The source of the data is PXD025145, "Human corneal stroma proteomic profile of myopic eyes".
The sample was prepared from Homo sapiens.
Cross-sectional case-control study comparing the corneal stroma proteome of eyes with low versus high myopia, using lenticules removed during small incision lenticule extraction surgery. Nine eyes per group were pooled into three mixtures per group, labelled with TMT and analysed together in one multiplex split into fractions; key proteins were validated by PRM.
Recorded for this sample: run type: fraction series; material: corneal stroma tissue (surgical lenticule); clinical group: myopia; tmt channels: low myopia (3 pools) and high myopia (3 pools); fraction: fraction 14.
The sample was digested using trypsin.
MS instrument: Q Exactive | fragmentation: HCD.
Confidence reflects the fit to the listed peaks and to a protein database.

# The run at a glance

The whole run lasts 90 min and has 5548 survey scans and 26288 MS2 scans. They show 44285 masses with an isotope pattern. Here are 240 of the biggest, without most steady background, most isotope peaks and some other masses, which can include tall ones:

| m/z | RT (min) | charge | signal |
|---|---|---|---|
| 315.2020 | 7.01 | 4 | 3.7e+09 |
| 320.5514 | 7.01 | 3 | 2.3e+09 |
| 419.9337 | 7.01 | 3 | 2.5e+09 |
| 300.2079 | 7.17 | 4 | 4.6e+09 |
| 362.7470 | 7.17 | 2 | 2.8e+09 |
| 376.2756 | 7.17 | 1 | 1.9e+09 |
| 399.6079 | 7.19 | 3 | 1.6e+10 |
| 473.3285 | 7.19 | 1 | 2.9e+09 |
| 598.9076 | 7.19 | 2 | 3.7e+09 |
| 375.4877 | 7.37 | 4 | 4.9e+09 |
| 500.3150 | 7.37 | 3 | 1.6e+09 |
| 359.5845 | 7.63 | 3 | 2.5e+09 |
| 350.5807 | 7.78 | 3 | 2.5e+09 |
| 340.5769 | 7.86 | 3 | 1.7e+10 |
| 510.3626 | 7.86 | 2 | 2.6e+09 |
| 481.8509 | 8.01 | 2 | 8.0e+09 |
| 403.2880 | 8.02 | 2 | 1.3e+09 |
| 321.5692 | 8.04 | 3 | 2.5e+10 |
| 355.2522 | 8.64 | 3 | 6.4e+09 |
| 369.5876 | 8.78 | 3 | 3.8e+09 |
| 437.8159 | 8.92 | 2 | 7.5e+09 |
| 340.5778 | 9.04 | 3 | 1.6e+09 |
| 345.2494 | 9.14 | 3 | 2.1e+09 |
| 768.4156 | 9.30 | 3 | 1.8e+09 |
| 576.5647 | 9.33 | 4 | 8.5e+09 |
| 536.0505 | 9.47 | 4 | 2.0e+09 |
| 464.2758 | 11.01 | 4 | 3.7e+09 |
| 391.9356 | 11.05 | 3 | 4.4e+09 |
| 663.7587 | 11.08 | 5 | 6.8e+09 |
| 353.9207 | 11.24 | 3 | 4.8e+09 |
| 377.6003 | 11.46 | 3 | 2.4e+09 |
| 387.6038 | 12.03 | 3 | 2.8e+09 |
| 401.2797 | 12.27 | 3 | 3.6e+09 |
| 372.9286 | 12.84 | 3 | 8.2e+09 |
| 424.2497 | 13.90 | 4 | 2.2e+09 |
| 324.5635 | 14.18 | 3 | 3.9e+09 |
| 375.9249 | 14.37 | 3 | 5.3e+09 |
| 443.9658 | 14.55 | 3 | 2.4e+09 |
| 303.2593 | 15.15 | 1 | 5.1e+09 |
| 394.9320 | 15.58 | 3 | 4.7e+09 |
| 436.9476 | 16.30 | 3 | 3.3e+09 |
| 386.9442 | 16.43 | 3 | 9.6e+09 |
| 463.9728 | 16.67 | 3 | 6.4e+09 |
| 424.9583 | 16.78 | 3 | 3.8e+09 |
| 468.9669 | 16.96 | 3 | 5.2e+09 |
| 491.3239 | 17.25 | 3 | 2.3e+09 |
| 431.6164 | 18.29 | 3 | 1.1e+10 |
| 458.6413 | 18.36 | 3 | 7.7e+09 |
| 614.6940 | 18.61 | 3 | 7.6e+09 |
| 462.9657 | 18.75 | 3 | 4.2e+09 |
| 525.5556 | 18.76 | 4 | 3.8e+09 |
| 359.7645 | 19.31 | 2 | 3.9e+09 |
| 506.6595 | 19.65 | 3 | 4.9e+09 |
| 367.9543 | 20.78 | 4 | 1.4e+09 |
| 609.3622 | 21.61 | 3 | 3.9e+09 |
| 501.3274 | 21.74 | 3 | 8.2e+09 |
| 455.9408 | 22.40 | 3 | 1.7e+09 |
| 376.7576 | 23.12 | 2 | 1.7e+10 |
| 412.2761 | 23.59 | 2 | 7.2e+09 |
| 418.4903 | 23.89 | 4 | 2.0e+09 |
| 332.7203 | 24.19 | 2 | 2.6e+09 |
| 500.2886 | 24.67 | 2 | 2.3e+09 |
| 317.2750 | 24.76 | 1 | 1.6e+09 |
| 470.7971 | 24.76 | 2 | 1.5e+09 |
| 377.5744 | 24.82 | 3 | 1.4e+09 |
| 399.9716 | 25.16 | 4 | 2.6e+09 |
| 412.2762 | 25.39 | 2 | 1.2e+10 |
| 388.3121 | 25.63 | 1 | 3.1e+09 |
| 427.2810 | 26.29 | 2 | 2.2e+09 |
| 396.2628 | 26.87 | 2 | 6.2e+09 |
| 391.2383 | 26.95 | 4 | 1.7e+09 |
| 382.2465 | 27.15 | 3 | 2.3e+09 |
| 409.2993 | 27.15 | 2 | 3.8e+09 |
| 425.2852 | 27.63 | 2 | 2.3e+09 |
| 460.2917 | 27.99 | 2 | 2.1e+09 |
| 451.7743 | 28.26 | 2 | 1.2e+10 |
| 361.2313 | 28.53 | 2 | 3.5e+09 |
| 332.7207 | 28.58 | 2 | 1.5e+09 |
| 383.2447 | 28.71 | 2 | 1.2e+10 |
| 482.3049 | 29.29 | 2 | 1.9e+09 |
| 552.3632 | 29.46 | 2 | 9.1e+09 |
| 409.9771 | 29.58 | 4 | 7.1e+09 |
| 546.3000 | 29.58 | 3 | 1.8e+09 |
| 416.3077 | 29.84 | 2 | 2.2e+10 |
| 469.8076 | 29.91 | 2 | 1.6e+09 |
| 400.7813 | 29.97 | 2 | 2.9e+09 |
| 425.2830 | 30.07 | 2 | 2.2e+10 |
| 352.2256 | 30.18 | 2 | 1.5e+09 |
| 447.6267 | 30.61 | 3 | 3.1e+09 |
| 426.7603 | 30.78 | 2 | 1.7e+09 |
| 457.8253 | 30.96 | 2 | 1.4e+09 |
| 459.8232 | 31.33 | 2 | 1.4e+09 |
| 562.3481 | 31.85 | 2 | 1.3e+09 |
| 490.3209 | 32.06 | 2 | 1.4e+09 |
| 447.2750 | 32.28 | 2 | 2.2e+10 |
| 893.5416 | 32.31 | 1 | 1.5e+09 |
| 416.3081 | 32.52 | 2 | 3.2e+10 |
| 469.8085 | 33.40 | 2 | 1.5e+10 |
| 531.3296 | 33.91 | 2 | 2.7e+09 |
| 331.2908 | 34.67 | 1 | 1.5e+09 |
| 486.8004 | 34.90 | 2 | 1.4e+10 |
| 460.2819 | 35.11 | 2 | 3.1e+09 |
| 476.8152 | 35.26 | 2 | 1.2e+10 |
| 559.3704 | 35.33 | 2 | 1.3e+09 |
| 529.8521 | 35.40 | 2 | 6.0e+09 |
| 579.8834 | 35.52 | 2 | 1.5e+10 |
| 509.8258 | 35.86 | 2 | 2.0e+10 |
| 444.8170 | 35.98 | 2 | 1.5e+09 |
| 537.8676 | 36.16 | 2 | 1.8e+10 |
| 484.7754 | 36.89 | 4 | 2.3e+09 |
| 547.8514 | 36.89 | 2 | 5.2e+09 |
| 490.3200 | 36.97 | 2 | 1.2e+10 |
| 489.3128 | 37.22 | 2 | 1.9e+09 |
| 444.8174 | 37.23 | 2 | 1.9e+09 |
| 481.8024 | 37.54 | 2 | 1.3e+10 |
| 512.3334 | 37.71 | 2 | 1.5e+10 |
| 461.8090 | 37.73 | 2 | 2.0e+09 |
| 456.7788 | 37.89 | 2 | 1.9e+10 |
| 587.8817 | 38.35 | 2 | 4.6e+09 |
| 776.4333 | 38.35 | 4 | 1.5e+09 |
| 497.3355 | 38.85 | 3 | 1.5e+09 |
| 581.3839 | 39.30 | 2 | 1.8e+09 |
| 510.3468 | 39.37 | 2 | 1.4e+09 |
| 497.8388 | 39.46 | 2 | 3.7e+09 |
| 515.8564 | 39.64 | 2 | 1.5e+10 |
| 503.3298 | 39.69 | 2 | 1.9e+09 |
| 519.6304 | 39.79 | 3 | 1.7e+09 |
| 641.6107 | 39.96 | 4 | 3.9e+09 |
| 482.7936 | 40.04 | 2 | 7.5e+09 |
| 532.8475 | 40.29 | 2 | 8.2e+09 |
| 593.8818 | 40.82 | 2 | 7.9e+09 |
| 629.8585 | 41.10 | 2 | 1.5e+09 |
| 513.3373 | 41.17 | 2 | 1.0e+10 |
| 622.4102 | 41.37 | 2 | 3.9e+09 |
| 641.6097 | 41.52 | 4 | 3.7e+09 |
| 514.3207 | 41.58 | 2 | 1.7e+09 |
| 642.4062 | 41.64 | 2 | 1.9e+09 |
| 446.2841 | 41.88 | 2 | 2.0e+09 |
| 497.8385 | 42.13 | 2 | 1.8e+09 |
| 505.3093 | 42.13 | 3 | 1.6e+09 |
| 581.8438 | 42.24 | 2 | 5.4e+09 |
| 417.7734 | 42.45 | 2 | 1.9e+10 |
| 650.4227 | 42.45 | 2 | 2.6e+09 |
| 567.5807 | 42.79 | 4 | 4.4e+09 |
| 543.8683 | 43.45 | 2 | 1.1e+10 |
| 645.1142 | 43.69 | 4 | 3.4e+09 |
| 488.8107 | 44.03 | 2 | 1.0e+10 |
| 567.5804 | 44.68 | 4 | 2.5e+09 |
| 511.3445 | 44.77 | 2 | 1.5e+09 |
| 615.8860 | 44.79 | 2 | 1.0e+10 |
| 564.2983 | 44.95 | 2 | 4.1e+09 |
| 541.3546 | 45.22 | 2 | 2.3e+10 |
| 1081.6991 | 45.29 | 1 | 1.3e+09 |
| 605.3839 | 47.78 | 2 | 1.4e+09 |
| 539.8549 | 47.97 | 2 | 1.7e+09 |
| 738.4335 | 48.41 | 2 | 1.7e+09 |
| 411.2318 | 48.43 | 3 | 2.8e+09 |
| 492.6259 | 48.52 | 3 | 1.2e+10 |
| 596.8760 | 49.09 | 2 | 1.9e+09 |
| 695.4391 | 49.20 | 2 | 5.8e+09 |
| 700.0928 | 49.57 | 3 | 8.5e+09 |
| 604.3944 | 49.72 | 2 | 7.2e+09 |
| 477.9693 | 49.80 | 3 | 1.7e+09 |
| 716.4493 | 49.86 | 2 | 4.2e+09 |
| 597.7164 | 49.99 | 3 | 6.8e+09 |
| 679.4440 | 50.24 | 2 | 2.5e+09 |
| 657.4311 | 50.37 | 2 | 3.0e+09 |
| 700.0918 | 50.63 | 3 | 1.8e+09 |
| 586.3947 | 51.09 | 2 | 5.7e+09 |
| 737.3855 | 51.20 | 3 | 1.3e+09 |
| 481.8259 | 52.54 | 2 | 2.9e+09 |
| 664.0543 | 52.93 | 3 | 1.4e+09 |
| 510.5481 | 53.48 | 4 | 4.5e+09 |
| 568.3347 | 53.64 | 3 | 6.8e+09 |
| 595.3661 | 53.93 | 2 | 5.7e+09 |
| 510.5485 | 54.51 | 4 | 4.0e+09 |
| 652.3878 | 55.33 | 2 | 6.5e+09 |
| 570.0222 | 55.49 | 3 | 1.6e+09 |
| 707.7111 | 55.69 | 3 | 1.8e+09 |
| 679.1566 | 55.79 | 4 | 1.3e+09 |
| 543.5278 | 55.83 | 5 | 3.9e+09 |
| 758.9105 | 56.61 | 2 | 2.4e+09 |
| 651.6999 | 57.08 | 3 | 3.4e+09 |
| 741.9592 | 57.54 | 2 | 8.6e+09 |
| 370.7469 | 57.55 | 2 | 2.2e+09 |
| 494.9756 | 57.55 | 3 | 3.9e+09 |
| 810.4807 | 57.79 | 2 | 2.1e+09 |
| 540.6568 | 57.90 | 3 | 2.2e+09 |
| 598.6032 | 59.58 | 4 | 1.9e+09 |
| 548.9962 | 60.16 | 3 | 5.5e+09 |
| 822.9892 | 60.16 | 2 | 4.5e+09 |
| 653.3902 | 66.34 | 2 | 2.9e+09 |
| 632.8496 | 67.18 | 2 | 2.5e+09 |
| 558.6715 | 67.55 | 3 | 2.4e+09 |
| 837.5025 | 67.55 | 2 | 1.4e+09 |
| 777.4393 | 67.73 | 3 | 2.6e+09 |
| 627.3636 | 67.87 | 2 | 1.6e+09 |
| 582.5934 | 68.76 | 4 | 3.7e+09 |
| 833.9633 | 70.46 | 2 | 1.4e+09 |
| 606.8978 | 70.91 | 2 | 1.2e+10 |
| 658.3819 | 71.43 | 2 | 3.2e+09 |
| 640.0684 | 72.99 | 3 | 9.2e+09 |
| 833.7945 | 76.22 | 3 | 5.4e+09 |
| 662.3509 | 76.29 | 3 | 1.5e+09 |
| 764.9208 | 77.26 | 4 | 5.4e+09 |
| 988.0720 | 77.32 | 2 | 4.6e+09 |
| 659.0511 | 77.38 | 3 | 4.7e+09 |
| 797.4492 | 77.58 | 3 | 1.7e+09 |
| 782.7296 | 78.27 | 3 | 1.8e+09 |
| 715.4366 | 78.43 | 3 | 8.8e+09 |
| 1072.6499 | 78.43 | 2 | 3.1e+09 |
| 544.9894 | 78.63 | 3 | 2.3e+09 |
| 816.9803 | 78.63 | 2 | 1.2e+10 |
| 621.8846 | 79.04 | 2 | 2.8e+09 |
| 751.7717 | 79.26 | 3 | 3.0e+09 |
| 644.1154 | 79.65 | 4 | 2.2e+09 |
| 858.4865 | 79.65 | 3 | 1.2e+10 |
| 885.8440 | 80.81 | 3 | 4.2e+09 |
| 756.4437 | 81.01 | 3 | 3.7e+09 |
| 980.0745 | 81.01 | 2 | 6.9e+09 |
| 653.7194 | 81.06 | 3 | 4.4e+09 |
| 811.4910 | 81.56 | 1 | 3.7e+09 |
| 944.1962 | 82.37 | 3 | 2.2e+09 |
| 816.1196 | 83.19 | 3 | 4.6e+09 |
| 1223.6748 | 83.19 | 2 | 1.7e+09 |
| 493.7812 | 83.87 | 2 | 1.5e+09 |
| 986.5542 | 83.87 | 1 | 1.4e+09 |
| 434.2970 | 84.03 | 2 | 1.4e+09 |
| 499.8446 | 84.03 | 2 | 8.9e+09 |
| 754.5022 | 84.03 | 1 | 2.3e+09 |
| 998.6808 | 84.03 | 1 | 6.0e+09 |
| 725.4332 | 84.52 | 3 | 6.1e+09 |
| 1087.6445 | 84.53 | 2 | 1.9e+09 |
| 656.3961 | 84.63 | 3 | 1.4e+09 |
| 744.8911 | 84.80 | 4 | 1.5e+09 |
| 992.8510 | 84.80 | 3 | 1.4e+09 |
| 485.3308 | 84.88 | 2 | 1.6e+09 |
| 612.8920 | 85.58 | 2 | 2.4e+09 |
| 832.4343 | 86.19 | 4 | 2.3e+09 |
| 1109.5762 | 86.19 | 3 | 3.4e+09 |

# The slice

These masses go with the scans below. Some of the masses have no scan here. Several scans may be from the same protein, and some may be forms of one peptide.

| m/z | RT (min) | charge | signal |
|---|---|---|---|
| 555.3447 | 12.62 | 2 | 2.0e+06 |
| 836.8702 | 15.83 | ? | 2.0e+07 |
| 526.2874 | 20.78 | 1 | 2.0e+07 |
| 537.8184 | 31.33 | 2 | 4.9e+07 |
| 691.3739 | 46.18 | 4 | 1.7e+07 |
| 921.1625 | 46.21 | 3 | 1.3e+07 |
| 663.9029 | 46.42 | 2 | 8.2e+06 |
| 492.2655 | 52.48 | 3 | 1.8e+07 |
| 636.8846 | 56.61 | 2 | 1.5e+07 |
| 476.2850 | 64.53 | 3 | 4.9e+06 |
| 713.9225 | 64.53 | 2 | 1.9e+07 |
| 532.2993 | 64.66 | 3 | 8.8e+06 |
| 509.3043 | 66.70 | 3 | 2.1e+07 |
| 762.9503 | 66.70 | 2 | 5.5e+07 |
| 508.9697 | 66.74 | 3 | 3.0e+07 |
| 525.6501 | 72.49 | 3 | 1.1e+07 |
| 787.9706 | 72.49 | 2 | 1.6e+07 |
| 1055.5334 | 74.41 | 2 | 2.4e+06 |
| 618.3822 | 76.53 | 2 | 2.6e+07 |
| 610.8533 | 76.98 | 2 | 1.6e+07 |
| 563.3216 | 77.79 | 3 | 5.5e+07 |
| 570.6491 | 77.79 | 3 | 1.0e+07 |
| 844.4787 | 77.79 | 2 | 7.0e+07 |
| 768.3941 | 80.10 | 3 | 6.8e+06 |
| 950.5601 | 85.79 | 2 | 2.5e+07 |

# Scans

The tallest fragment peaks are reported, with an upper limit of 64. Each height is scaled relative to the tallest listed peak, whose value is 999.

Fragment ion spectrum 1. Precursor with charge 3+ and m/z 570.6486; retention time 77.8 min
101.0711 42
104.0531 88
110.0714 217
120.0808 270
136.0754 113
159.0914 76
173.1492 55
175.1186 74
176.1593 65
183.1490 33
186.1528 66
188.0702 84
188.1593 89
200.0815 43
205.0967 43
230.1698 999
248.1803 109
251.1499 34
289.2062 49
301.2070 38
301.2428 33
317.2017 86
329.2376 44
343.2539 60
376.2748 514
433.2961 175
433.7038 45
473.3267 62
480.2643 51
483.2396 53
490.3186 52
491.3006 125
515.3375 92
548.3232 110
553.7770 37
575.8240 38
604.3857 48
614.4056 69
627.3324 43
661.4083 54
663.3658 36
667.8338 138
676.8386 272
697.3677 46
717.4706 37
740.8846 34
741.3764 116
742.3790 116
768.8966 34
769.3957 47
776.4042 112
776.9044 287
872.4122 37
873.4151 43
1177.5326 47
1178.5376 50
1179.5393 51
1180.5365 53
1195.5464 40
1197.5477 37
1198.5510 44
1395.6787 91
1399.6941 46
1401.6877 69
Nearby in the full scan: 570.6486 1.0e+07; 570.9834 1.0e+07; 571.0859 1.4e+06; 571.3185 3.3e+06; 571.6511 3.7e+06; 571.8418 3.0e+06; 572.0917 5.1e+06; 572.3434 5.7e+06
Peak assignments: -
Proposed peptide: unknown

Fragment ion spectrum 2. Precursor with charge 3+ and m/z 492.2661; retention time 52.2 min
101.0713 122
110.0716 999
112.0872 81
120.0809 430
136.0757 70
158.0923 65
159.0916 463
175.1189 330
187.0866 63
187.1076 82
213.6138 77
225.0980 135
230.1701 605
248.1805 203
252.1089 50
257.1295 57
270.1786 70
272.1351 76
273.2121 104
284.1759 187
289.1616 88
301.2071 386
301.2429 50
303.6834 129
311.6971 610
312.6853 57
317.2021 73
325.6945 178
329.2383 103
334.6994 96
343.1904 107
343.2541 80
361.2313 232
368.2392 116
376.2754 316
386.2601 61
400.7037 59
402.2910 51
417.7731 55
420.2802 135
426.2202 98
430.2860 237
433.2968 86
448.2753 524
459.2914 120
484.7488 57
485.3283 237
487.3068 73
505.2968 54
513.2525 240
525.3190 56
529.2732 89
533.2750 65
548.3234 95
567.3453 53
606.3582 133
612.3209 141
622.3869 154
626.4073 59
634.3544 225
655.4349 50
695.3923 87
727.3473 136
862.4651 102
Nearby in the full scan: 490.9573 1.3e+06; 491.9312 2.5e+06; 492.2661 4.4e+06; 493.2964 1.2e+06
Peak assignments:
- 175.1189: y1
- 289.1616: y2
- 426.2202: y3
- 213.6138: y3^2
- 513.2525: y4
- 257.1295: y4^2
- 612.3209: y5
- 727.3473: y6
- 301.2071: b1
- 448.2753: b2
- 634.3544: b3
- 862.4651: b5
- 158.0923: y1-NH3
- 272.1351: y2-NH3
- 273.2121: a1
- 420.2802: a2
- 606.3582: a3
- 187.1076: internal VS
- 225.0980: internal SH
- 252.1089: internal HN
- 110.0716: Imm-H
- 112.0872: Imm-R-NH3
- 120.0809: Imm-F
- 159.0916: Imm-W
- 230.1701: cleaved tag
Proposed peptide: (+229.16)-AFWLDVSHNR as its M+1 isotope (0.99)
Protein: Insulin-like growth factor-binding protein complex acid labile subunit (IGFALS, P35858)

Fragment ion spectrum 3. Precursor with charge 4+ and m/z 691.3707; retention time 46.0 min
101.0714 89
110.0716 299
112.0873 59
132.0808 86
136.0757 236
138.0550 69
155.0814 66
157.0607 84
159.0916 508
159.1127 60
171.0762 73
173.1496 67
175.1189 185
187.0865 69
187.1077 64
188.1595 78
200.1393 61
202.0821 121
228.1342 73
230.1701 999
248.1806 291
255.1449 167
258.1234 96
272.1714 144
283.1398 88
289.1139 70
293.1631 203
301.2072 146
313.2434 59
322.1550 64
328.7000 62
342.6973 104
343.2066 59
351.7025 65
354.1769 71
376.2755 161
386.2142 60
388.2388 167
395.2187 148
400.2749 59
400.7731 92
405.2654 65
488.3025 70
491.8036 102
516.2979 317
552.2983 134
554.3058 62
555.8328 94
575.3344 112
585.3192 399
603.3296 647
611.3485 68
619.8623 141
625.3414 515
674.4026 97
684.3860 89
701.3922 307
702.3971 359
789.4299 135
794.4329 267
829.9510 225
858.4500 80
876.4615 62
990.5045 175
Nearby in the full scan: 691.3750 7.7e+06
Peak assignments:
- 175.1189: y1
- 272.1714: y2
- 343.2066: y3
- 625.3414: y6
- 491.8036: y7^2
- 555.8328: y8^2
- 619.8623: y9^2
- 701.3922: y10^2
- 794.4329: y11^2
- 829.9510: y12^2
- 301.2072: b1
- 388.2388: b2
- 516.2979: b3
- 603.3296: b4
- 702.3971: b5
- 789.4299: b6
- 876.4615: b7
- 990.5045: b8
- 255.1449: y2-NH3
- 611.3485: y9-NH3^2
- 585.3192: b4-H2O
- 684.3860: b5-H2O
- 858.4500: b7-H2O
- 488.3025: a3
- 575.3344: a4
- 674.4026: a5
- 155.0814: internal PG
- 159.1127: internal SV-CO
- 187.1077: internal SV
- 200.1393: internal NL-CO
- 202.0821: internal SN
- 228.1342: internal NL
- 258.1234: internal AW
- 283.1398: internal PGQ
- 289.1139: internal SSN
- 354.1769: internal PGQA
- 101.0714: Imm-Q
- 112.0873: Imm-R-NH3
- 136.0757: Imm-Y
- 159.0916: Imm-W
- 230.1701: cleaved tag
Proposed peptide: (+229.16)-ASQSVSSNLAWYQQK(+229.16)PGQAPR as its M+1 isotope (0.80) / (+229.16)-ASQSVSSN(+0.98)LAWYQQK(+229.16)PGQAPR (0.10)
Protein: Immunoglobulin kappa variable 3D-15 (IGKV3D-15, A0A087WSY6) (or a close relative)

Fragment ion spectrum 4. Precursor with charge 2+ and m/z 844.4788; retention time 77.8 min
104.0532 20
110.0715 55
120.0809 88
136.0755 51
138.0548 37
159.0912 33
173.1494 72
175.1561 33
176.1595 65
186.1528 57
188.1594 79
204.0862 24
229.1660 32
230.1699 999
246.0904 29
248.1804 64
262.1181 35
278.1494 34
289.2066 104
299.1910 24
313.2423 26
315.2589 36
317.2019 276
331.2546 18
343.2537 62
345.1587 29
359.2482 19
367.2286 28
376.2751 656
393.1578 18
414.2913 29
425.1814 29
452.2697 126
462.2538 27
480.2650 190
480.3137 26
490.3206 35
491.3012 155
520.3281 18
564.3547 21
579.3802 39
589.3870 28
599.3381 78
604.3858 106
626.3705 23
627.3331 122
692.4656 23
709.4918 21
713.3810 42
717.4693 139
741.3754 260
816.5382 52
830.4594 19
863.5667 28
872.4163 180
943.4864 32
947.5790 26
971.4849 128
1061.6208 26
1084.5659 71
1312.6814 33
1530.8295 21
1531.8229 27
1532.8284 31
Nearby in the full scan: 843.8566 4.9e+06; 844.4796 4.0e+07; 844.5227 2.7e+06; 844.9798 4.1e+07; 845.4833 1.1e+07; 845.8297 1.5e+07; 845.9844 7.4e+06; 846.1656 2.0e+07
Peak assignments:
- 376.2751: y1
- 491.3012: y2
- 604.3858: y3
- 717.4693: y4
- 816.5382: y5
- 947.5790: y6
- 1061.6208: y7
- 317.2019: b1
- 480.2650: b2
- 627.3331: b3
- 741.3754: b4
- 872.4163: b5
- 971.4849: b6
- 1084.5659: b7
- 1312.6814: b9
- 359.2482: y1-NH3
- 462.2538: b2-H2O
- 289.2066: a1
- 452.2697: a2
- 599.3381: a3
- 713.3810: a4
- 943.4864: a6
- 246.0904: internal NM
- 262.1181: internal FN
- 345.1587: internal NMV
- 393.1578: internal FNM
- 425.1814: internal YFN
- 104.0532: Imm-M
- 120.0809: Imm-F
- 136.0755: Imm-Y
- 230.1699: cleaved tag
Proposed peptide: (+229.16)-SYFNMVLIDK(+229.16) (0.99)
Protein: Sushi repeat-containing protein SRPX2 (SRPX2, O60687)

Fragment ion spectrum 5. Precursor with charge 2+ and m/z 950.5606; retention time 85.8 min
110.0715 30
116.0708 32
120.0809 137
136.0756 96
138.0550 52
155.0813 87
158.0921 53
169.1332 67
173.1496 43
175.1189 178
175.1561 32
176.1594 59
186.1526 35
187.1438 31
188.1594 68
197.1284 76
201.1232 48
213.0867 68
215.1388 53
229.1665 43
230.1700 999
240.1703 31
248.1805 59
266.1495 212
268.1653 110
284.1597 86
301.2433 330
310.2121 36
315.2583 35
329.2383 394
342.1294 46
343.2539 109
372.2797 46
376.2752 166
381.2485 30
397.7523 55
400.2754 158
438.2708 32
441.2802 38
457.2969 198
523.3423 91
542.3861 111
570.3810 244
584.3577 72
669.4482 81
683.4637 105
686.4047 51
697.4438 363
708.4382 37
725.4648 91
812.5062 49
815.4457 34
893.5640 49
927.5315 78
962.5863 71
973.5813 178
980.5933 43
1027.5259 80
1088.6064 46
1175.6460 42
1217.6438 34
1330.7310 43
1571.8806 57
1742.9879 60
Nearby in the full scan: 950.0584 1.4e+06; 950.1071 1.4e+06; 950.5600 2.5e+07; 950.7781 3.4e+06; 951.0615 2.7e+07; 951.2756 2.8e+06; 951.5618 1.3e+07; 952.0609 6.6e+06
Peak assignments:
- 175.1189: y1
- 725.4648: y7
- 973.5813: y9
- 1088.6064: y10
- 1217.6438: y11
- 1330.7310: y12
- 1571.8806: y15
- 329.2383: b1
- 400.2754: b2
- 457.2969: b3
- 570.3810: b4
- 683.4637: b5
- 812.5062: b6
- 927.5315: b7
- 1175.6460: b9
- 158.0921: y1-NH3
- 441.2802: y4-NH3
- 708.4382: y7-NH3
- 301.2433: a1
- 372.2797: a2
- 542.3861: a4
- 268.1653: internal PGL
- 381.2485: internal PGLL
- 438.2708: internal PGLLG
- 120.0809: Imm-F
- 230.1700: cleaved tag
Proposed peptide: (+229.16)-VAGLLEDTFPGLLGLR (0.99)
Protein: Insulin-like growth factor-binding protein complex acid labile subunit (IGFALS, P35858)

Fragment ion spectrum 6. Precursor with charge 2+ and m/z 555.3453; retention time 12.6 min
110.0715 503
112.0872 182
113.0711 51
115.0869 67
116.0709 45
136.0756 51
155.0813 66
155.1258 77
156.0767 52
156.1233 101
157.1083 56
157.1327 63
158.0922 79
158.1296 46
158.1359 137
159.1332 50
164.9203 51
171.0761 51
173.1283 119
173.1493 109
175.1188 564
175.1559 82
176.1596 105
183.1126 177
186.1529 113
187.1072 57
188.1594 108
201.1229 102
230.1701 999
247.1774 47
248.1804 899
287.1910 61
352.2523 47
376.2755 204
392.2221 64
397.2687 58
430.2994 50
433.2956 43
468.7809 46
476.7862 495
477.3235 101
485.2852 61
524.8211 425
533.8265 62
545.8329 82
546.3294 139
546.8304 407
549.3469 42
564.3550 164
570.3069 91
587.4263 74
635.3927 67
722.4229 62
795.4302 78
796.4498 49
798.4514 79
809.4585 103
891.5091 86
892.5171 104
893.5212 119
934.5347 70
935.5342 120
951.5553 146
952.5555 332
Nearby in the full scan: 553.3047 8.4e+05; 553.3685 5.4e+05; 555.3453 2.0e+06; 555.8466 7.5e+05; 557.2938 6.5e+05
Peak assignments: -
Proposed peptide: no peptide assigned

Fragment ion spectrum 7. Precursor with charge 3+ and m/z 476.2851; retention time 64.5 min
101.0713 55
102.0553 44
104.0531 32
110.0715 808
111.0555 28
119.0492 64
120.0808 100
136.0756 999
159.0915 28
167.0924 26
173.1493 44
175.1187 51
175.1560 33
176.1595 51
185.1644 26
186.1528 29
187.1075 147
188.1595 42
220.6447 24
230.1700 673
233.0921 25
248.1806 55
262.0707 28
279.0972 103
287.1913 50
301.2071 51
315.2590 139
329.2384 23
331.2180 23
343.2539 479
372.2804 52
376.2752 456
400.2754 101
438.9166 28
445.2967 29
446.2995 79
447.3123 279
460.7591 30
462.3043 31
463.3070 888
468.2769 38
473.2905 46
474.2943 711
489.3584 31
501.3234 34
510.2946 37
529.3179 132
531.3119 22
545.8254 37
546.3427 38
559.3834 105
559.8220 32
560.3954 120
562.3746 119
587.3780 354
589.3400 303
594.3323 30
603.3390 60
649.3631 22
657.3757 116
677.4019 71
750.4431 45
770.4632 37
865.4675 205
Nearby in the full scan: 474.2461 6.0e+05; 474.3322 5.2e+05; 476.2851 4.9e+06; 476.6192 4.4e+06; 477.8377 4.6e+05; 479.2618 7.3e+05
Peak assignments:
- 376.2752: y1
- 463.3070: y2
- 562.3746: y3
- 677.4019: y4
- 343.2539: b1
- 474.2943: b2
- 587.3780: b3
- 750.4431: b4
- 865.4675: b5
- 445.2967: y2-H2O
- 468.2769: y6-H2O^2
- 315.2590: a1
- 446.2995: a2
- 559.3834: a3
- 187.1075: internal VS
- 279.0972: internal YD
- 104.0531: Imm-M
- 136.0756: Imm-Y
- 230.1700: cleaved tag
Proposed peptide: (+229.16)-LMIYDVSK(+229.16) (0.99)
Protein: Immunoglobulin lambda variable 2-11 (IGLV2-11, P01706)

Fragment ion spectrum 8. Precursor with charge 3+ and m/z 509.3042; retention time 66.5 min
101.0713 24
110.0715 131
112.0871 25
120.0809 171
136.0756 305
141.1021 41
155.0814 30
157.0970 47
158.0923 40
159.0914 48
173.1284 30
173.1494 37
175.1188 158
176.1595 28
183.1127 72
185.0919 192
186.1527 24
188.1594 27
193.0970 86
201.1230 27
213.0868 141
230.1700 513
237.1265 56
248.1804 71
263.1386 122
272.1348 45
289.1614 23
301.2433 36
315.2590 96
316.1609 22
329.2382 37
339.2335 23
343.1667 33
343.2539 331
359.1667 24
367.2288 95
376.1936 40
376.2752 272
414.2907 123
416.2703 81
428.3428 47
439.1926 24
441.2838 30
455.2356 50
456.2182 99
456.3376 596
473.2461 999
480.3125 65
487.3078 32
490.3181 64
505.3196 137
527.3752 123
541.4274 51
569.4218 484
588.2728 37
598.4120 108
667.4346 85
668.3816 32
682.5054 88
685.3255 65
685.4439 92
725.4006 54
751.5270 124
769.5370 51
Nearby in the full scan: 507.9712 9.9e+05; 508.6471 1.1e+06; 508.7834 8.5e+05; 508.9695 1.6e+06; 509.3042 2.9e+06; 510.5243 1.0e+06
Peak assignments:
- 175.1188: y1
- 289.1614: y2
- 376.1936: y3
- 473.2461: y4
- 237.1265: y4^2
- 588.2728: y5
- 685.3255: y6
- 343.1667: y6^2
- 343.2539: b1
- 456.3376: b2
- 569.4218: b3
- 682.5054: b4
- 769.5370: b5
- 158.0923: y1-NH3
- 272.1348: y2-NH3
- 359.1667: y3-NH3
- 455.2356: y4-H2O
- 456.2182: y4-NH3
- 751.5270: b5-H2O
- 315.2590: a1
- 428.3428: a2
- 541.4274: a3
- 157.0970: internal PS-CO
- 173.1284: internal IS-CO
- 183.1127: internal IS-H2O
- 185.0919: internal PS
- 201.1230: internal IS
- 213.0868: internal PD
- 112.0871: Imm-R-NH3
- 230.1700: cleaved tag
Proposed peptide: (+229.16)-LLIISAPDPSNR as its M+1 isotope (0.99)
Protein: Sushi repeat-containing protein SRPX2 (SRPX2, O60687)

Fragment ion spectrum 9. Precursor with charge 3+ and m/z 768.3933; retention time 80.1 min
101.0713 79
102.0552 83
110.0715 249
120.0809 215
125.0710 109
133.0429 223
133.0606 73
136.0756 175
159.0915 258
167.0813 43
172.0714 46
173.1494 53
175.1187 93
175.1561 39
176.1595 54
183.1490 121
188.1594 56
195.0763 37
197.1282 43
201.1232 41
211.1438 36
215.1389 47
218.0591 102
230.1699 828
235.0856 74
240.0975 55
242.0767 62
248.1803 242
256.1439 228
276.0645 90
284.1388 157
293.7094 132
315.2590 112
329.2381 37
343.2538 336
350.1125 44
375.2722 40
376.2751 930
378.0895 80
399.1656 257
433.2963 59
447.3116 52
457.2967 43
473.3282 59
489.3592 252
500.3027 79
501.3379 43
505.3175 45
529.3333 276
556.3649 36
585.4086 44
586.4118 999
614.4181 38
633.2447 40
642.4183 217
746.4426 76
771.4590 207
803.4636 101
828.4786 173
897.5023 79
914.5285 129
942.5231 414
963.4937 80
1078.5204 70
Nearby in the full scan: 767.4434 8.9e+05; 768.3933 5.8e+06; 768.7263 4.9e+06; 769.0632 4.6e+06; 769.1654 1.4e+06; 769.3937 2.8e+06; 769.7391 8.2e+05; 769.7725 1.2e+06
Peak assignments:
- 376.2751: y1
- 489.3592: y2
- 586.4118: y3
- 293.7094: y3^2
- 746.4426: y4
- 803.4636: y5
- 963.4937: y6
- 1078.5204: y7
- 343.2538: b1
- 529.3333: b2
- 642.4183: b3
- 771.4590: b4
- 828.4786: b5
- 942.5231: b6
- 315.2590: a1
- 501.3379: a2
- 614.4181: a3
- 914.5285: a6
- 172.0714: internal GN
- 183.1490: internal PL-CO
- 211.1438: internal PL
- 218.0591: internal C(+57.02)G
- 256.1439: internal PW-CO
- 276.0645: internal DC(+57.02)
- 284.1388: internal PW
- 378.0895: internal C(+57.02)GC(+57.02)
- 399.1656: internal PWD
- 102.0552: Imm-E
- 133.0429: Imm-C(cam)
- 159.0915: Imm-W
- 230.1699: cleaved tag
Proposed peptide: (+229.16)-LWLEGNPWDC(+57.02)GC(+57.02)PLK(+229.16) (0.99)
Protein: Insulin-like growth factor-binding protein complex acid labile subunit (IGFALS, P35858)

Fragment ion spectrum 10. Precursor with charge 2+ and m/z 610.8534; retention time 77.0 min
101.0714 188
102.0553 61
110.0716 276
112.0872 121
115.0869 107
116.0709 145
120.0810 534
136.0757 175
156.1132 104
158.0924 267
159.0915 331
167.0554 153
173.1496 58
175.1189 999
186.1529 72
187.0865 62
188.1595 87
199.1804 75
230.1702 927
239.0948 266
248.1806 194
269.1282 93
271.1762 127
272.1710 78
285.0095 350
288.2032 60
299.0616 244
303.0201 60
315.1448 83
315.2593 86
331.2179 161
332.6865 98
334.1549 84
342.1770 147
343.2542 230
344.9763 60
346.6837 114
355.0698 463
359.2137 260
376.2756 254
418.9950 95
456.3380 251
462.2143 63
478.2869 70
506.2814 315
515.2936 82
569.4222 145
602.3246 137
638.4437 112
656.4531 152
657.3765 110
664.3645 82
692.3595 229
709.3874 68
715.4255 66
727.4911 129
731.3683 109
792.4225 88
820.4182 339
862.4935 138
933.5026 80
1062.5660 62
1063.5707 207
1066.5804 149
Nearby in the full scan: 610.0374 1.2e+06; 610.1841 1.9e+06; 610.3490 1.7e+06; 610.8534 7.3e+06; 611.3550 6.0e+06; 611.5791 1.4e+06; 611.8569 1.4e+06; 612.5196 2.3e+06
Peak assignments:
- 175.1189: y1
- 288.2032: y2
- 715.4255: y5
- 862.4935: y6
- 359.2137: b1
- 506.2814: b2
- 692.3595: b3
- 820.4182: b4
- 933.5026: b5
- 158.0924: y1-NH3
- 271.1762: y2-NH3
- 331.2179: a1
- 478.2869: a2
- 664.3645: a3
- 792.4225: a4
- 462.2143: internal FWQ
- 101.0714: Imm-Q
- 102.0553: Imm-E
- 112.0872: Imm-R-NH3
- 120.0810: Imm-F
- 159.0915: Imm-W
- 230.1702: cleaved tag
Proposed peptide: (+229.16)-EFWQLLR (0.99)
Protein: Transcobalamin-2 (TCN2, P20062)

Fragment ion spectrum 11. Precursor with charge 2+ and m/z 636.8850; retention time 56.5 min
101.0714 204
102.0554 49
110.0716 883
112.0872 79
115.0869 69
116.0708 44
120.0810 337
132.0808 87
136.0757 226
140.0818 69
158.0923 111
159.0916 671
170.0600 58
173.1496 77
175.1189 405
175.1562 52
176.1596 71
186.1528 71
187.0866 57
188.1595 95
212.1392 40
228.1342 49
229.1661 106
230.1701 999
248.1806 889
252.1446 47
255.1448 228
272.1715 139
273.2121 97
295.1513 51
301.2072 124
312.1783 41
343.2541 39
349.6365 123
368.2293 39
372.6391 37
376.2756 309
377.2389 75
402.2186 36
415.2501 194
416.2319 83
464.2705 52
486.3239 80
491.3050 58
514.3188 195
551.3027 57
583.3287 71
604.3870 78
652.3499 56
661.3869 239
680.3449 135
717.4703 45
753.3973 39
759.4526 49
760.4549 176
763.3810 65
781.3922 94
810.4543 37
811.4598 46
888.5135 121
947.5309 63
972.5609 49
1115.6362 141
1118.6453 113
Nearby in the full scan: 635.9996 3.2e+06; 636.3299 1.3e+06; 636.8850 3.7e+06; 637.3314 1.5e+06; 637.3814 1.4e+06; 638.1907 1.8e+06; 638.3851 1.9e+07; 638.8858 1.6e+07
Peak assignments:
- 175.1189: y1
- 272.1715: y2
- 759.4526: y6
- 972.5609: y8
- 301.2072: b1
- 415.2501: b2
- 514.3188: b3
- 661.3869: b4
- 760.4549: b5
- 888.5135: b6
- 158.0923: y1-NH3
- 255.1448: y2-NH3
- 368.2293: y3-NH3
- 273.2121: a1
- 486.3239: a3
- 101.0714: Imm-Q
- 112.0872: Imm-R-NH3
- 120.0810: Imm-F
- 230.1701: cleaved tag
Proposed peptide: (+229.16)-ANVFVQLPR (0.99)
Protein: Insulin-like growth factor-binding protein complex acid labile subunit (IGFALS, P35858)

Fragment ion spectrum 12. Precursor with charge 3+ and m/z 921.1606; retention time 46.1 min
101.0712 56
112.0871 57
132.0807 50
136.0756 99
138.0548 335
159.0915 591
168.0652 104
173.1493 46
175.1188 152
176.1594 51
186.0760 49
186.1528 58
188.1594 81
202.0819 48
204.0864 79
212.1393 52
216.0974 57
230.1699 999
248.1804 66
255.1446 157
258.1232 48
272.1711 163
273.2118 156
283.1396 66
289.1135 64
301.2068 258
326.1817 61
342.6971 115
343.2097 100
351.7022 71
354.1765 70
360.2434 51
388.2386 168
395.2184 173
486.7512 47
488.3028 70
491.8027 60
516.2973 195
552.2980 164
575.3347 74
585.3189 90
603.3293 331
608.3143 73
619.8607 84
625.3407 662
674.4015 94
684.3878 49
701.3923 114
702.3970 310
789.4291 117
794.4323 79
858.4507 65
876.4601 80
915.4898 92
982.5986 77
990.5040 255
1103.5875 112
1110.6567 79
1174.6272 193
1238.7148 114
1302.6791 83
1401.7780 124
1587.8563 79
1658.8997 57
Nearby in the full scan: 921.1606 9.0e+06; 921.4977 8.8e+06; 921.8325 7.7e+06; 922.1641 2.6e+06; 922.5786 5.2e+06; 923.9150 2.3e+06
Peak assignments:
- 175.1188: y1
- 272.1711: y2
- 343.2097: y3
- 625.3407: y6
- 982.5986: y7
- 491.8027: y7^2
- 1110.6567: y8
- 1238.7148: y9
- 619.8607: y9^2
- 1401.7780: y10
- 701.3923: y10^2
- 1587.8563: y11
- 794.4323: y11^2
- 1658.8997: y12
- 301.2068: b1
- 388.2386: b2
- 516.2973: b3
- 603.3293: b4
- 702.3970: b5
- 789.4291: b6
- 876.4601: b7
- 990.5040: b8
- 1103.5875: b9
- 1174.6272: b10
- 255.1446: y2-NH3
- 326.1817: y3-NH3
- 608.3143: y6-NH3
- 585.3189: b4-H2O
- 684.3878: b5-H2O
- 858.4507: b7-H2O
- 273.2118: a1
- 360.2434: a2
- 488.3028: a3
- 575.3347: a4
- 674.4015: a5
- 915.4898: precursor-NH3^3
- 202.0819: internal SN
- 216.0974: internal SQ
- 258.1232: internal AW
- 283.1396: internal PGQ
- 289.1135: internal SSN
- 354.1765: internal PGQA
- 101.0712: Imm-Q
- 112.0871: Imm-R-NH3
- 136.0756: Imm-Y
- 159.0915: Imm-W
- 230.1699: cleaved tag
Proposed peptide: (+229.16)-ASQSVSSNLAWYQQK(+229.16)PGQAPR (0.99)
Protein: Immunoglobulin kappa variable 3D-15 (IGKV3D-15, A0A087WSY6) (or a close relative)

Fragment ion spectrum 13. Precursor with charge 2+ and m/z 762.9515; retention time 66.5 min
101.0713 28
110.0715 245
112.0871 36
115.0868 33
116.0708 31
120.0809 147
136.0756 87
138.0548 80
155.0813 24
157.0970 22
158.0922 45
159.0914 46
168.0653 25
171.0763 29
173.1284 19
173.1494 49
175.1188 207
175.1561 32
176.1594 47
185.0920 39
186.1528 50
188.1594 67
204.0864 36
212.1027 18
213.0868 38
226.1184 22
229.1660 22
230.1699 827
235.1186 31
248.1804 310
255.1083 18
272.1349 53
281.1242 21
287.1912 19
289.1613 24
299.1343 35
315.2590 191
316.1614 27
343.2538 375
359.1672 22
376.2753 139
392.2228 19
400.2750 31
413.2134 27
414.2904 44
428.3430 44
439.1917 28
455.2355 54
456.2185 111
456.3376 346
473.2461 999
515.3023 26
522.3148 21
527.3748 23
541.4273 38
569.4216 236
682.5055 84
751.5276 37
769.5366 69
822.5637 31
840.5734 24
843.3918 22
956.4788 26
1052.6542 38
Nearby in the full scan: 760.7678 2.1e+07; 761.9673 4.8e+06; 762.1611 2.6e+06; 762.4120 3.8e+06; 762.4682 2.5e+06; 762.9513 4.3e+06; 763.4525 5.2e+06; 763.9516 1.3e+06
Peak assignments:
- 175.1188: y1
- 289.1613: y2
- 473.2461: y4
- 843.3918: y8
- 956.4788: y9
- 343.2538: b1
- 456.3376: b2
- 569.4216: b3
- 682.5055: b4
- 769.5366: b5
- 840.5734: b6
- 1052.6542: b8
- 158.0922: y1-NH3
- 272.1349: y2-NH3
- 359.1672: y3-NH3
- 455.2355: y4-H2O
- 456.2185: y4-NH3
- 751.5276: b5-H2O
- 822.5637: b6-H2O
- 315.2590: a1
- 428.3430: a2
- 541.4273: a3
- 157.0970: internal PS-CO
- 185.0920: internal PS
- 213.0868: internal PD
- 281.1242: internal PSN-H2O
- 299.1343: internal PSN
- 112.0871: Imm-R-NH3
- 230.1699: cleaved tag
Proposed peptide: (+229.16)-LLIISAPDPSNR (0.99)
Protein: Sushi repeat-containing protein SRPX2 (SRPX2, O60687)

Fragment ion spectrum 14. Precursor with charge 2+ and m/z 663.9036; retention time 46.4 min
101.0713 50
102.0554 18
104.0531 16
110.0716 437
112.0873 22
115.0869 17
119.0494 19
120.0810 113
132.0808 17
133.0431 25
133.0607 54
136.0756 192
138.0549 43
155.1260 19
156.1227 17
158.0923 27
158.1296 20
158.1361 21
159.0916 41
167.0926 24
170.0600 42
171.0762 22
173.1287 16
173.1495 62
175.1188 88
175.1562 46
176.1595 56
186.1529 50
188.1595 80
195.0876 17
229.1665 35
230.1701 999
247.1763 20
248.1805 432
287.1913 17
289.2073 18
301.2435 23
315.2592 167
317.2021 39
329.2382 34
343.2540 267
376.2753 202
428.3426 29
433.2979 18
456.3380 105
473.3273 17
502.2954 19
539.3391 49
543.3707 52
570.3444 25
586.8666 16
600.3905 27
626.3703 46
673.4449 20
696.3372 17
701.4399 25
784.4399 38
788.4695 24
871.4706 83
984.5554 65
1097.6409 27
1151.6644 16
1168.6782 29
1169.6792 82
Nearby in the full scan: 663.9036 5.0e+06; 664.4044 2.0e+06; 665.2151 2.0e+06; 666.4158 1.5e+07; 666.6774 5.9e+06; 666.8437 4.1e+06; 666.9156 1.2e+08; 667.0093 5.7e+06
Peak assignments:
- 376.2753: y1
- 539.3391: y2
- 626.3703: y3
- 784.4399: y5
- 871.4706: y6
- 984.5554: y7
- 343.2540: b1
- 456.3380: b2
- 543.3707: b3
- 600.3905: b4
- 701.4399: b5
- 788.4695: b6
- 315.2592: a1
- 428.3426: a2
- 673.4449: a5
- 136.0756: Imm-Y
- 230.1701: cleaved tag
Proposed peptide: (+229.16)-LLSGTSYK(+229.16) (0.99)
Protein: Trifunctional enzyme subunit beta, mitochondrial (HADHB, P55084)

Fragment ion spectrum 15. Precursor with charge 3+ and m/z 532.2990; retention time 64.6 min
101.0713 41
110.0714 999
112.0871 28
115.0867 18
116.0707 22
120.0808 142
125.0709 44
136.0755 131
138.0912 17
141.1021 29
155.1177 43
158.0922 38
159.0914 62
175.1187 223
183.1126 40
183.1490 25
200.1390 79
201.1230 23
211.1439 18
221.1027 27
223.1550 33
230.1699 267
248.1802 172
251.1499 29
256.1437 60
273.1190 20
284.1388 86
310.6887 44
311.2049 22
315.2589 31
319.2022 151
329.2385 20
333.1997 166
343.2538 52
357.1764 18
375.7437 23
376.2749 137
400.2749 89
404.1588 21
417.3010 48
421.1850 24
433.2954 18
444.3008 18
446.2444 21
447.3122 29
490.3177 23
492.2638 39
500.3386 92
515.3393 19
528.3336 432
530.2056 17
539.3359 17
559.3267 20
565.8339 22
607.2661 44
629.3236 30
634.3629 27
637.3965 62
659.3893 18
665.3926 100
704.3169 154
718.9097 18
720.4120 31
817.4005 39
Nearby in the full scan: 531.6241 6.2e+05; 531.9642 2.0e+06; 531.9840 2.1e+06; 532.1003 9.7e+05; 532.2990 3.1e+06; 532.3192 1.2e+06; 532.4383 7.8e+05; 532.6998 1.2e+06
Peak assignments:
- 175.1187: y1
- 421.1850: y3
- 607.2661: y4
- 704.3169: y5
- 817.4005: y6
- 343.2538: b1
- 400.2749: b2
- 528.3336: b3
- 665.3926: b4
- 333.1997: b4^2
- 158.0922: y1-NH3
- 273.1190: y2-NH3
- 404.1588: y3-NH3
- 315.2589: a1
- 500.3386: a3
- 637.3965: a4
- 183.1490: internal LP-CO
- 211.1439: internal LP
- 223.1550: internal HL-CO
- 251.1499: internal HL
- 256.1437: internal PW-CO
- 284.1388: internal PW
- 530.2056: internal PWMD
- 101.0713: Imm-Q
- 110.0714: Imm-H
- 112.0871: Imm-R-NH3
- 159.0914: Imm-W
- 230.1699: cleaved tag
Proposed peptide: (+229.16)-LGQHLLPWMDR (0.90)
Protein: Transcobalamin-2 (TCN2, P20062)

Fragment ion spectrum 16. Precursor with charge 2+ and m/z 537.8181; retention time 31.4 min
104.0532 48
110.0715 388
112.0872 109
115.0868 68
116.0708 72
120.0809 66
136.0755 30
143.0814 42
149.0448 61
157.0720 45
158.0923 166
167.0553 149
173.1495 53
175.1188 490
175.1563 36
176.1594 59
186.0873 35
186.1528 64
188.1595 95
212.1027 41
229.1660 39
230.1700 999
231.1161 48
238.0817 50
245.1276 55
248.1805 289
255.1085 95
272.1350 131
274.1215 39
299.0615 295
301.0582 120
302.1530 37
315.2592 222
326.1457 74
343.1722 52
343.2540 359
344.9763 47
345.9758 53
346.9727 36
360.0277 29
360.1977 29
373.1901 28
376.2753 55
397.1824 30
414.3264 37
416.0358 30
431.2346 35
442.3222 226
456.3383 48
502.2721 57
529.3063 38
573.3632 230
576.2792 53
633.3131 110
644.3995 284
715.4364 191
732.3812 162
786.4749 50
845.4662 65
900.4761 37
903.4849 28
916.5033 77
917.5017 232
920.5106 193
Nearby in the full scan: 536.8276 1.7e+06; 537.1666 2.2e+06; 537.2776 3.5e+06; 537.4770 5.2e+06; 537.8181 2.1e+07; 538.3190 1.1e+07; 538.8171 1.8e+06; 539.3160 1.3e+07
Peak assignments:
- 175.1188: y1
- 360.1977: y3
- 431.2346: y4
- 502.2721: y5
- 633.3131: y6
- 732.3812: y7
- 343.2540: b1
- 442.3222: b2
- 573.3632: b3
- 644.3995: b4
- 715.4364: b5
- 786.4749: b6
- 158.0923: y1-NH3
- 272.1350: y2-NH3
- 343.1722: y3-NH3
- 315.2592: a1
- 414.3264: a2
- 529.3063: precursor-NH3^2
- 274.1215: internal MAA
- 302.1530: internal VMA
- 373.1901: internal VMAA
- 104.0532: Imm-M
- 112.0872: Imm-R-NH3
- 230.1700: cleaved tag
Proposed peptide: (+229.16)-LVMAAANR (0.99)
Protein: Trifunctional enzyme subunit beta, mitochondrial (HADHB, P55084)

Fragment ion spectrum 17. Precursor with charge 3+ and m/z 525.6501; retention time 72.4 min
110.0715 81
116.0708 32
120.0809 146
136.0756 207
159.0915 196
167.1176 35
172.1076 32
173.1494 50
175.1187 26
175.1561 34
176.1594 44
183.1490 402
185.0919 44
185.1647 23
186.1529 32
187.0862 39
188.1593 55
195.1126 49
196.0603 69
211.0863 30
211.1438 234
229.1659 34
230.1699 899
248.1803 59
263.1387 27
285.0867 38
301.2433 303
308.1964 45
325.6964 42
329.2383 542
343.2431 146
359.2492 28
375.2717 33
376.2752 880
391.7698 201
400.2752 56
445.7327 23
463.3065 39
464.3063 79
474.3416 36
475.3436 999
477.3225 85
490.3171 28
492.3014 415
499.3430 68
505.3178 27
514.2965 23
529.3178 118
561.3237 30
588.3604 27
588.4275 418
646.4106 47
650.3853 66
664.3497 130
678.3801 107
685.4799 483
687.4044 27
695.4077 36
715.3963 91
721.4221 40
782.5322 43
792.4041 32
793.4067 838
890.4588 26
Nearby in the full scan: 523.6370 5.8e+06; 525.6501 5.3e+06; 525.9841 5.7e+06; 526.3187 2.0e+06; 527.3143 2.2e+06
Peak assignments:
- 376.2752: y1
- 475.3436: y2
- 588.4275: y3
- 685.4799: y4
- 343.2431: y4^2
- 782.5322: y5
- 391.7698: y5^2
- 329.2383: b1
- 492.3014: b2
- 678.3801: b3
- 793.4067: b4
- 890.4588: b5
- 359.2492: y1-NH3
- 301.2433: a1
- 464.3063: a2
- 650.3853: a3
- 167.1176: internal PP-CO
- 183.1490: internal PL-CO
- 195.1126: internal PP
- 211.1438: internal PL
- 308.1964: internal PPL
- 136.0756: Imm-Y
- 159.0915: Imm-W
- 230.1699: cleaved tag
Proposed peptide: (+229.16)-VYWDPPLVK(+229.16) (0.99)
Protein: Sushi repeat-containing protein SRPX2 (SRPX2, O60687)

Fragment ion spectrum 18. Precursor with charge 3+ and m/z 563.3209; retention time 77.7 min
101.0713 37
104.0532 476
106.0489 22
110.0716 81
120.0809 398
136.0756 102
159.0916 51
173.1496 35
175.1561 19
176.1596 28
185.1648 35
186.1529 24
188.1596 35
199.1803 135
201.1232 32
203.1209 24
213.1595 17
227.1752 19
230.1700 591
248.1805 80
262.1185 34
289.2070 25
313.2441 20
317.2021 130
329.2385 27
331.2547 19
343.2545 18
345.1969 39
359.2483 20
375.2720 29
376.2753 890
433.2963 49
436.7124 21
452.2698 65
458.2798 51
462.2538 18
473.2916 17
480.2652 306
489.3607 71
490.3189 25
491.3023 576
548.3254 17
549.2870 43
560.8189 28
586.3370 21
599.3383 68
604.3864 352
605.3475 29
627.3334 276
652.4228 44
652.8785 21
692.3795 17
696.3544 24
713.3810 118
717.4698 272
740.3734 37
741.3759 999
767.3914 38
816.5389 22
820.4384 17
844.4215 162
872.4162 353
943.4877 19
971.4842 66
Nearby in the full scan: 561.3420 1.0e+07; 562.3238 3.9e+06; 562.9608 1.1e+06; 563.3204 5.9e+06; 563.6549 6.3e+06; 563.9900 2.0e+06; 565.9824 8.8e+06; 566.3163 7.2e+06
Same neutral mass as scan 4, at another charge and at about the same time. Shared peaks include scan 4's b4, b5, b6, y1, y2, y3, y4 and y5.
Peak assignments:
- 376.2753: y1
- 491.3023: y2
- 604.3864: y3
- 717.4698: y4
- 816.5389: y5
- 317.2021: b1
- 480.2652: b2
- 627.3334: b3
- 741.3759: b4
- 872.4162: b5
- 971.4842: b6
- 359.2483: y1-NH3
- 473.2916: y2-H2O
- 462.2538: b2-H2O
- 289.2070: a1
- 452.2698: a2
- 599.3383: a3
- 713.3810: a4
- 844.4215: a5
- 943.4877: a6
- 185.1648: internal VL-CO
- 199.1803: internal LI-CO
- 213.1595: internal VL
- 227.1752: internal LI
- 262.1185: internal FN
- 104.0532: Imm-M
- 120.0809: Imm-F
- 136.0756: Imm-Y
- 230.1700: cleaved tag
Proposed peptide: (+229.16)-SYFNMVLIDK(+229.16) (0.99)
Protein: Sushi repeat-containing protein SRPX2 (SRPX2, O60687)

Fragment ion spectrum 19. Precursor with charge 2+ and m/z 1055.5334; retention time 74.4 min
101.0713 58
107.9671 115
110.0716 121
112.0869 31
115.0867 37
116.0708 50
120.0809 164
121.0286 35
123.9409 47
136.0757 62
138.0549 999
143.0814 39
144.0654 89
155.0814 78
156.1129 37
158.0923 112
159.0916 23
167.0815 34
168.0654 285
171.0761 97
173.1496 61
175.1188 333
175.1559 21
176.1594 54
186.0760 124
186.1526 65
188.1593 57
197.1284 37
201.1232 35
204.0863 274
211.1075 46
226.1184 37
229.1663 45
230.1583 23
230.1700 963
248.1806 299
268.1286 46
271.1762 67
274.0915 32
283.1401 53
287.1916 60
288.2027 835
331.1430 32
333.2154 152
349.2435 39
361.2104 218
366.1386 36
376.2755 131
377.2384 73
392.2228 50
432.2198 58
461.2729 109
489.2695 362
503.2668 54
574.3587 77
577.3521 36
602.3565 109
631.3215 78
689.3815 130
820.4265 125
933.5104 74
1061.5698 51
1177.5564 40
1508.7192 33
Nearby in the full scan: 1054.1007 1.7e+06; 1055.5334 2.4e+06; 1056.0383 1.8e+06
Peak assignments:
- 175.1188: y1
- 288.2027: y2
- 1177.5564: y10
- 1508.7192: y13
- 361.2104: b1
- 489.2695: b2
- 602.3565: b3
- 689.3815: b4
- 820.4265: b5
- 933.5104: b6
- 1061.5698: b7
- 158.0923: y1-NH3
- 271.1762: y2-NH3
- 333.2154: a1
- 461.2729: a2
- 574.3587: a3
- 331.1430: internal C(+57.02)GL
- 101.0713: Imm-Q
- 112.0869: Imm-R-NH3
- 230.1700: cleaved tag
Proposed peptide: (+229.16)-MQISMLQQSTC(+57.02)GLDLR (0.99)
Protein: Sushi repeat-containing protein SRPX2 (SRPX2, O60687)

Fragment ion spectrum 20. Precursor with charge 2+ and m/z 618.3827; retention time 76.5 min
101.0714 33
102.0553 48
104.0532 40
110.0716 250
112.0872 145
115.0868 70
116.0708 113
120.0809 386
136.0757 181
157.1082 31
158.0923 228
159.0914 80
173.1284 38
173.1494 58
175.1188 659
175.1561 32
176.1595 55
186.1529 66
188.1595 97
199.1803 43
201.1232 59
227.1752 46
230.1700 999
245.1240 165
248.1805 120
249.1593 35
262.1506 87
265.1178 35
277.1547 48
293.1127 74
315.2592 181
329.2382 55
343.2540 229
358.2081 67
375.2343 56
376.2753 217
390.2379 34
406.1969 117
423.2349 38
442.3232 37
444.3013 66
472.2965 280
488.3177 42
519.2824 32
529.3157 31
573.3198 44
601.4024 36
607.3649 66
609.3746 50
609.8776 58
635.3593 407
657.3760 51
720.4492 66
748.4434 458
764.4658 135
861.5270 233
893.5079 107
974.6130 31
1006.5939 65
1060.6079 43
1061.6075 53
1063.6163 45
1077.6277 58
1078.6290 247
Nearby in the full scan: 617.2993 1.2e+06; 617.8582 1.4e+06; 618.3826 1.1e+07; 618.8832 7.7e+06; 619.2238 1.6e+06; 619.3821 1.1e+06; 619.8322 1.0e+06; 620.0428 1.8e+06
Peak assignments:
- 175.1188: y1
- 262.1506: y2
- 375.2343: y3
- 488.3177: y4
- 601.4024: y5
- 764.4658: y6
- 893.5079: y7
- 343.2540: b1
- 472.2965: b2
- 635.3593: b3
- 748.4434: b4
- 861.5270: b5
- 974.6130: b6
- 157.1082: y1-H2O
- 158.0923: y1-NH3
- 245.1240: y2-NH3
- 358.2081: y3-NH3
- 315.2592: a1
- 444.3013: a2
- 607.3649: a3
- 720.4492: a4
- 609.3746: precursor-H2O^2
- 173.1284: internal LS-CO
- 199.1803: internal LL-CO
- 201.1232: internal LS
- 227.1752: internal LL
- 249.1593: internal YL-CO
- 265.1178: internal EY-CO
- 277.1547: internal YL
- 293.1127: internal EY
- 390.2379: internal YLL
- 406.1969: internal EYL
- 519.2824: internal EYLL
- 102.0553: Imm-E
- 112.0872: Imm-R-NH3
- 136.0757: Imm-Y
- 230.1700: cleaved tag
- 609.8776: precursor-H2O^2 isotope
Proposed peptide: (+229.16)-LEYLLLSR (0.99)
Protein: Insulin-like growth factor-binding protein complex acid labile subunit (IGFALS, P35858)

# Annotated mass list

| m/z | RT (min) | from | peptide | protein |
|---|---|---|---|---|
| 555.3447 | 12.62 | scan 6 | unknown | - |
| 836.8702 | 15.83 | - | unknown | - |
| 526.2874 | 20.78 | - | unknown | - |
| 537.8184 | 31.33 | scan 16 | (+229.16)-LVMAAANR | HADHB |
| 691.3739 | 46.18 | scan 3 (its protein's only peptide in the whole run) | (+229.16)-ASQSVSSNLAWYQQK(+229.16)PGQAPR as its M+1 isotope (uncertain) | IGKV3D-15 (or a close relative) (rests on one peptide) |
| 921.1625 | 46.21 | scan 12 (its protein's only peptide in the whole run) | (+229.16)-ASQSVSSNLAWYQQK(+229.16)PGQAPR | IGKV3D-15 (or a close relative) (rests on one peptide) |
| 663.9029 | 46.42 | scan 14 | (+229.16)-LLSGTSYK(+229.16) | HADHB |
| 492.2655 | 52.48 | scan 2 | (+229.16)-AFWLDVSHNR as its M+1 isotope | IGFALS |
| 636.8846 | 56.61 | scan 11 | (+229.16)-ANVFVQLPR | IGFALS |
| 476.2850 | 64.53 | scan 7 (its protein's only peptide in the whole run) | (+229.16)-LMIYDVSK(+229.16) | IGLV2-11 (rests on one peptide) |
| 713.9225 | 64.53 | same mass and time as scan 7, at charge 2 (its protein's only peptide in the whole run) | (+229.16)-LMIYDVSK(+229.16) | IGLV2-11 (rests on one peptide) |
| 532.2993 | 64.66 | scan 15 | (+229.16)-LGQHLLPWMDR | TCN2 |
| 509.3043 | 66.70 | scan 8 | (+229.16)-LLIISAPDPSNR as its M+1 isotope | SRPX2 |
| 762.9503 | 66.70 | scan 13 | (+229.16)-LLIISAPDPSNR | SRPX2 |
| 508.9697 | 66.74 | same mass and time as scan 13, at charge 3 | (+229.16)-LLIISAPDPSNR | SRPX2 |
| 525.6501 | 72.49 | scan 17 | (+229.16)-VYWDPPLVK(+229.16) | SRPX2 |
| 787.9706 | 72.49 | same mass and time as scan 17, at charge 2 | (+229.16)-VYWDPPLVK(+229.16) | SRPX2 |
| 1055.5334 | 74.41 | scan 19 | (+229.16)-MQISMLQQSTC(+57.02)GLDLR | SRPX2 |
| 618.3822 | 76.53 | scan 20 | (+229.16)-LEYLLLSR | IGFALS |
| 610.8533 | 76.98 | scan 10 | (+229.16)-EFWQLLR | TCN2 |
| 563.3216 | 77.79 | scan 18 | (+229.16)-SYFNMVLIDK(+229.16) | SRPX2 |
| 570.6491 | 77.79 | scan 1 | unknown | - |
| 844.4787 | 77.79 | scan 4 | (+229.16)-SYFNMVLIDK(+229.16) | SRPX2 |
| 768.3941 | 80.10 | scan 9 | (+229.16)-LWLEGNPWDC(+57.02)GC(+57.02)PLK(+229.16) | IGFALS |
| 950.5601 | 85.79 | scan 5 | (+229.16)-VAGLLEDTFPGLLGLR | IGFALS |

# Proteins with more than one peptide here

- Scans 2, 5, 9, 11 and 20: 5 peptides of Insulin-like growth factor-binding protein complex acid labile subunit (IGFALS, P35858). These scans cover residues 235-243, 278-293, 460-467, 484-493 and 531-545 of its 605 residues.
- Scans 4, 8, 13, 17, 18 and 19: 4 peptides of Sushi repeat-containing protein SRPX2 (SRPX2, O60687). These scans cover residues 203-211, 344-355, 359-374 and 414-423 of its 465 residues.
- Scans 10 and 15: 2 peptides of Transcobalamin-2 (TCN2, P20062). These scans cover residues 34-44 and 393-399 of its 427 residues.
- Scans 14 and 16: 2 peptides of Trifunctional enzyme subunit beta, mitochondrial (HADHB, P55084). These scans cover residues 65-72 and 437-444 of its 474 residues.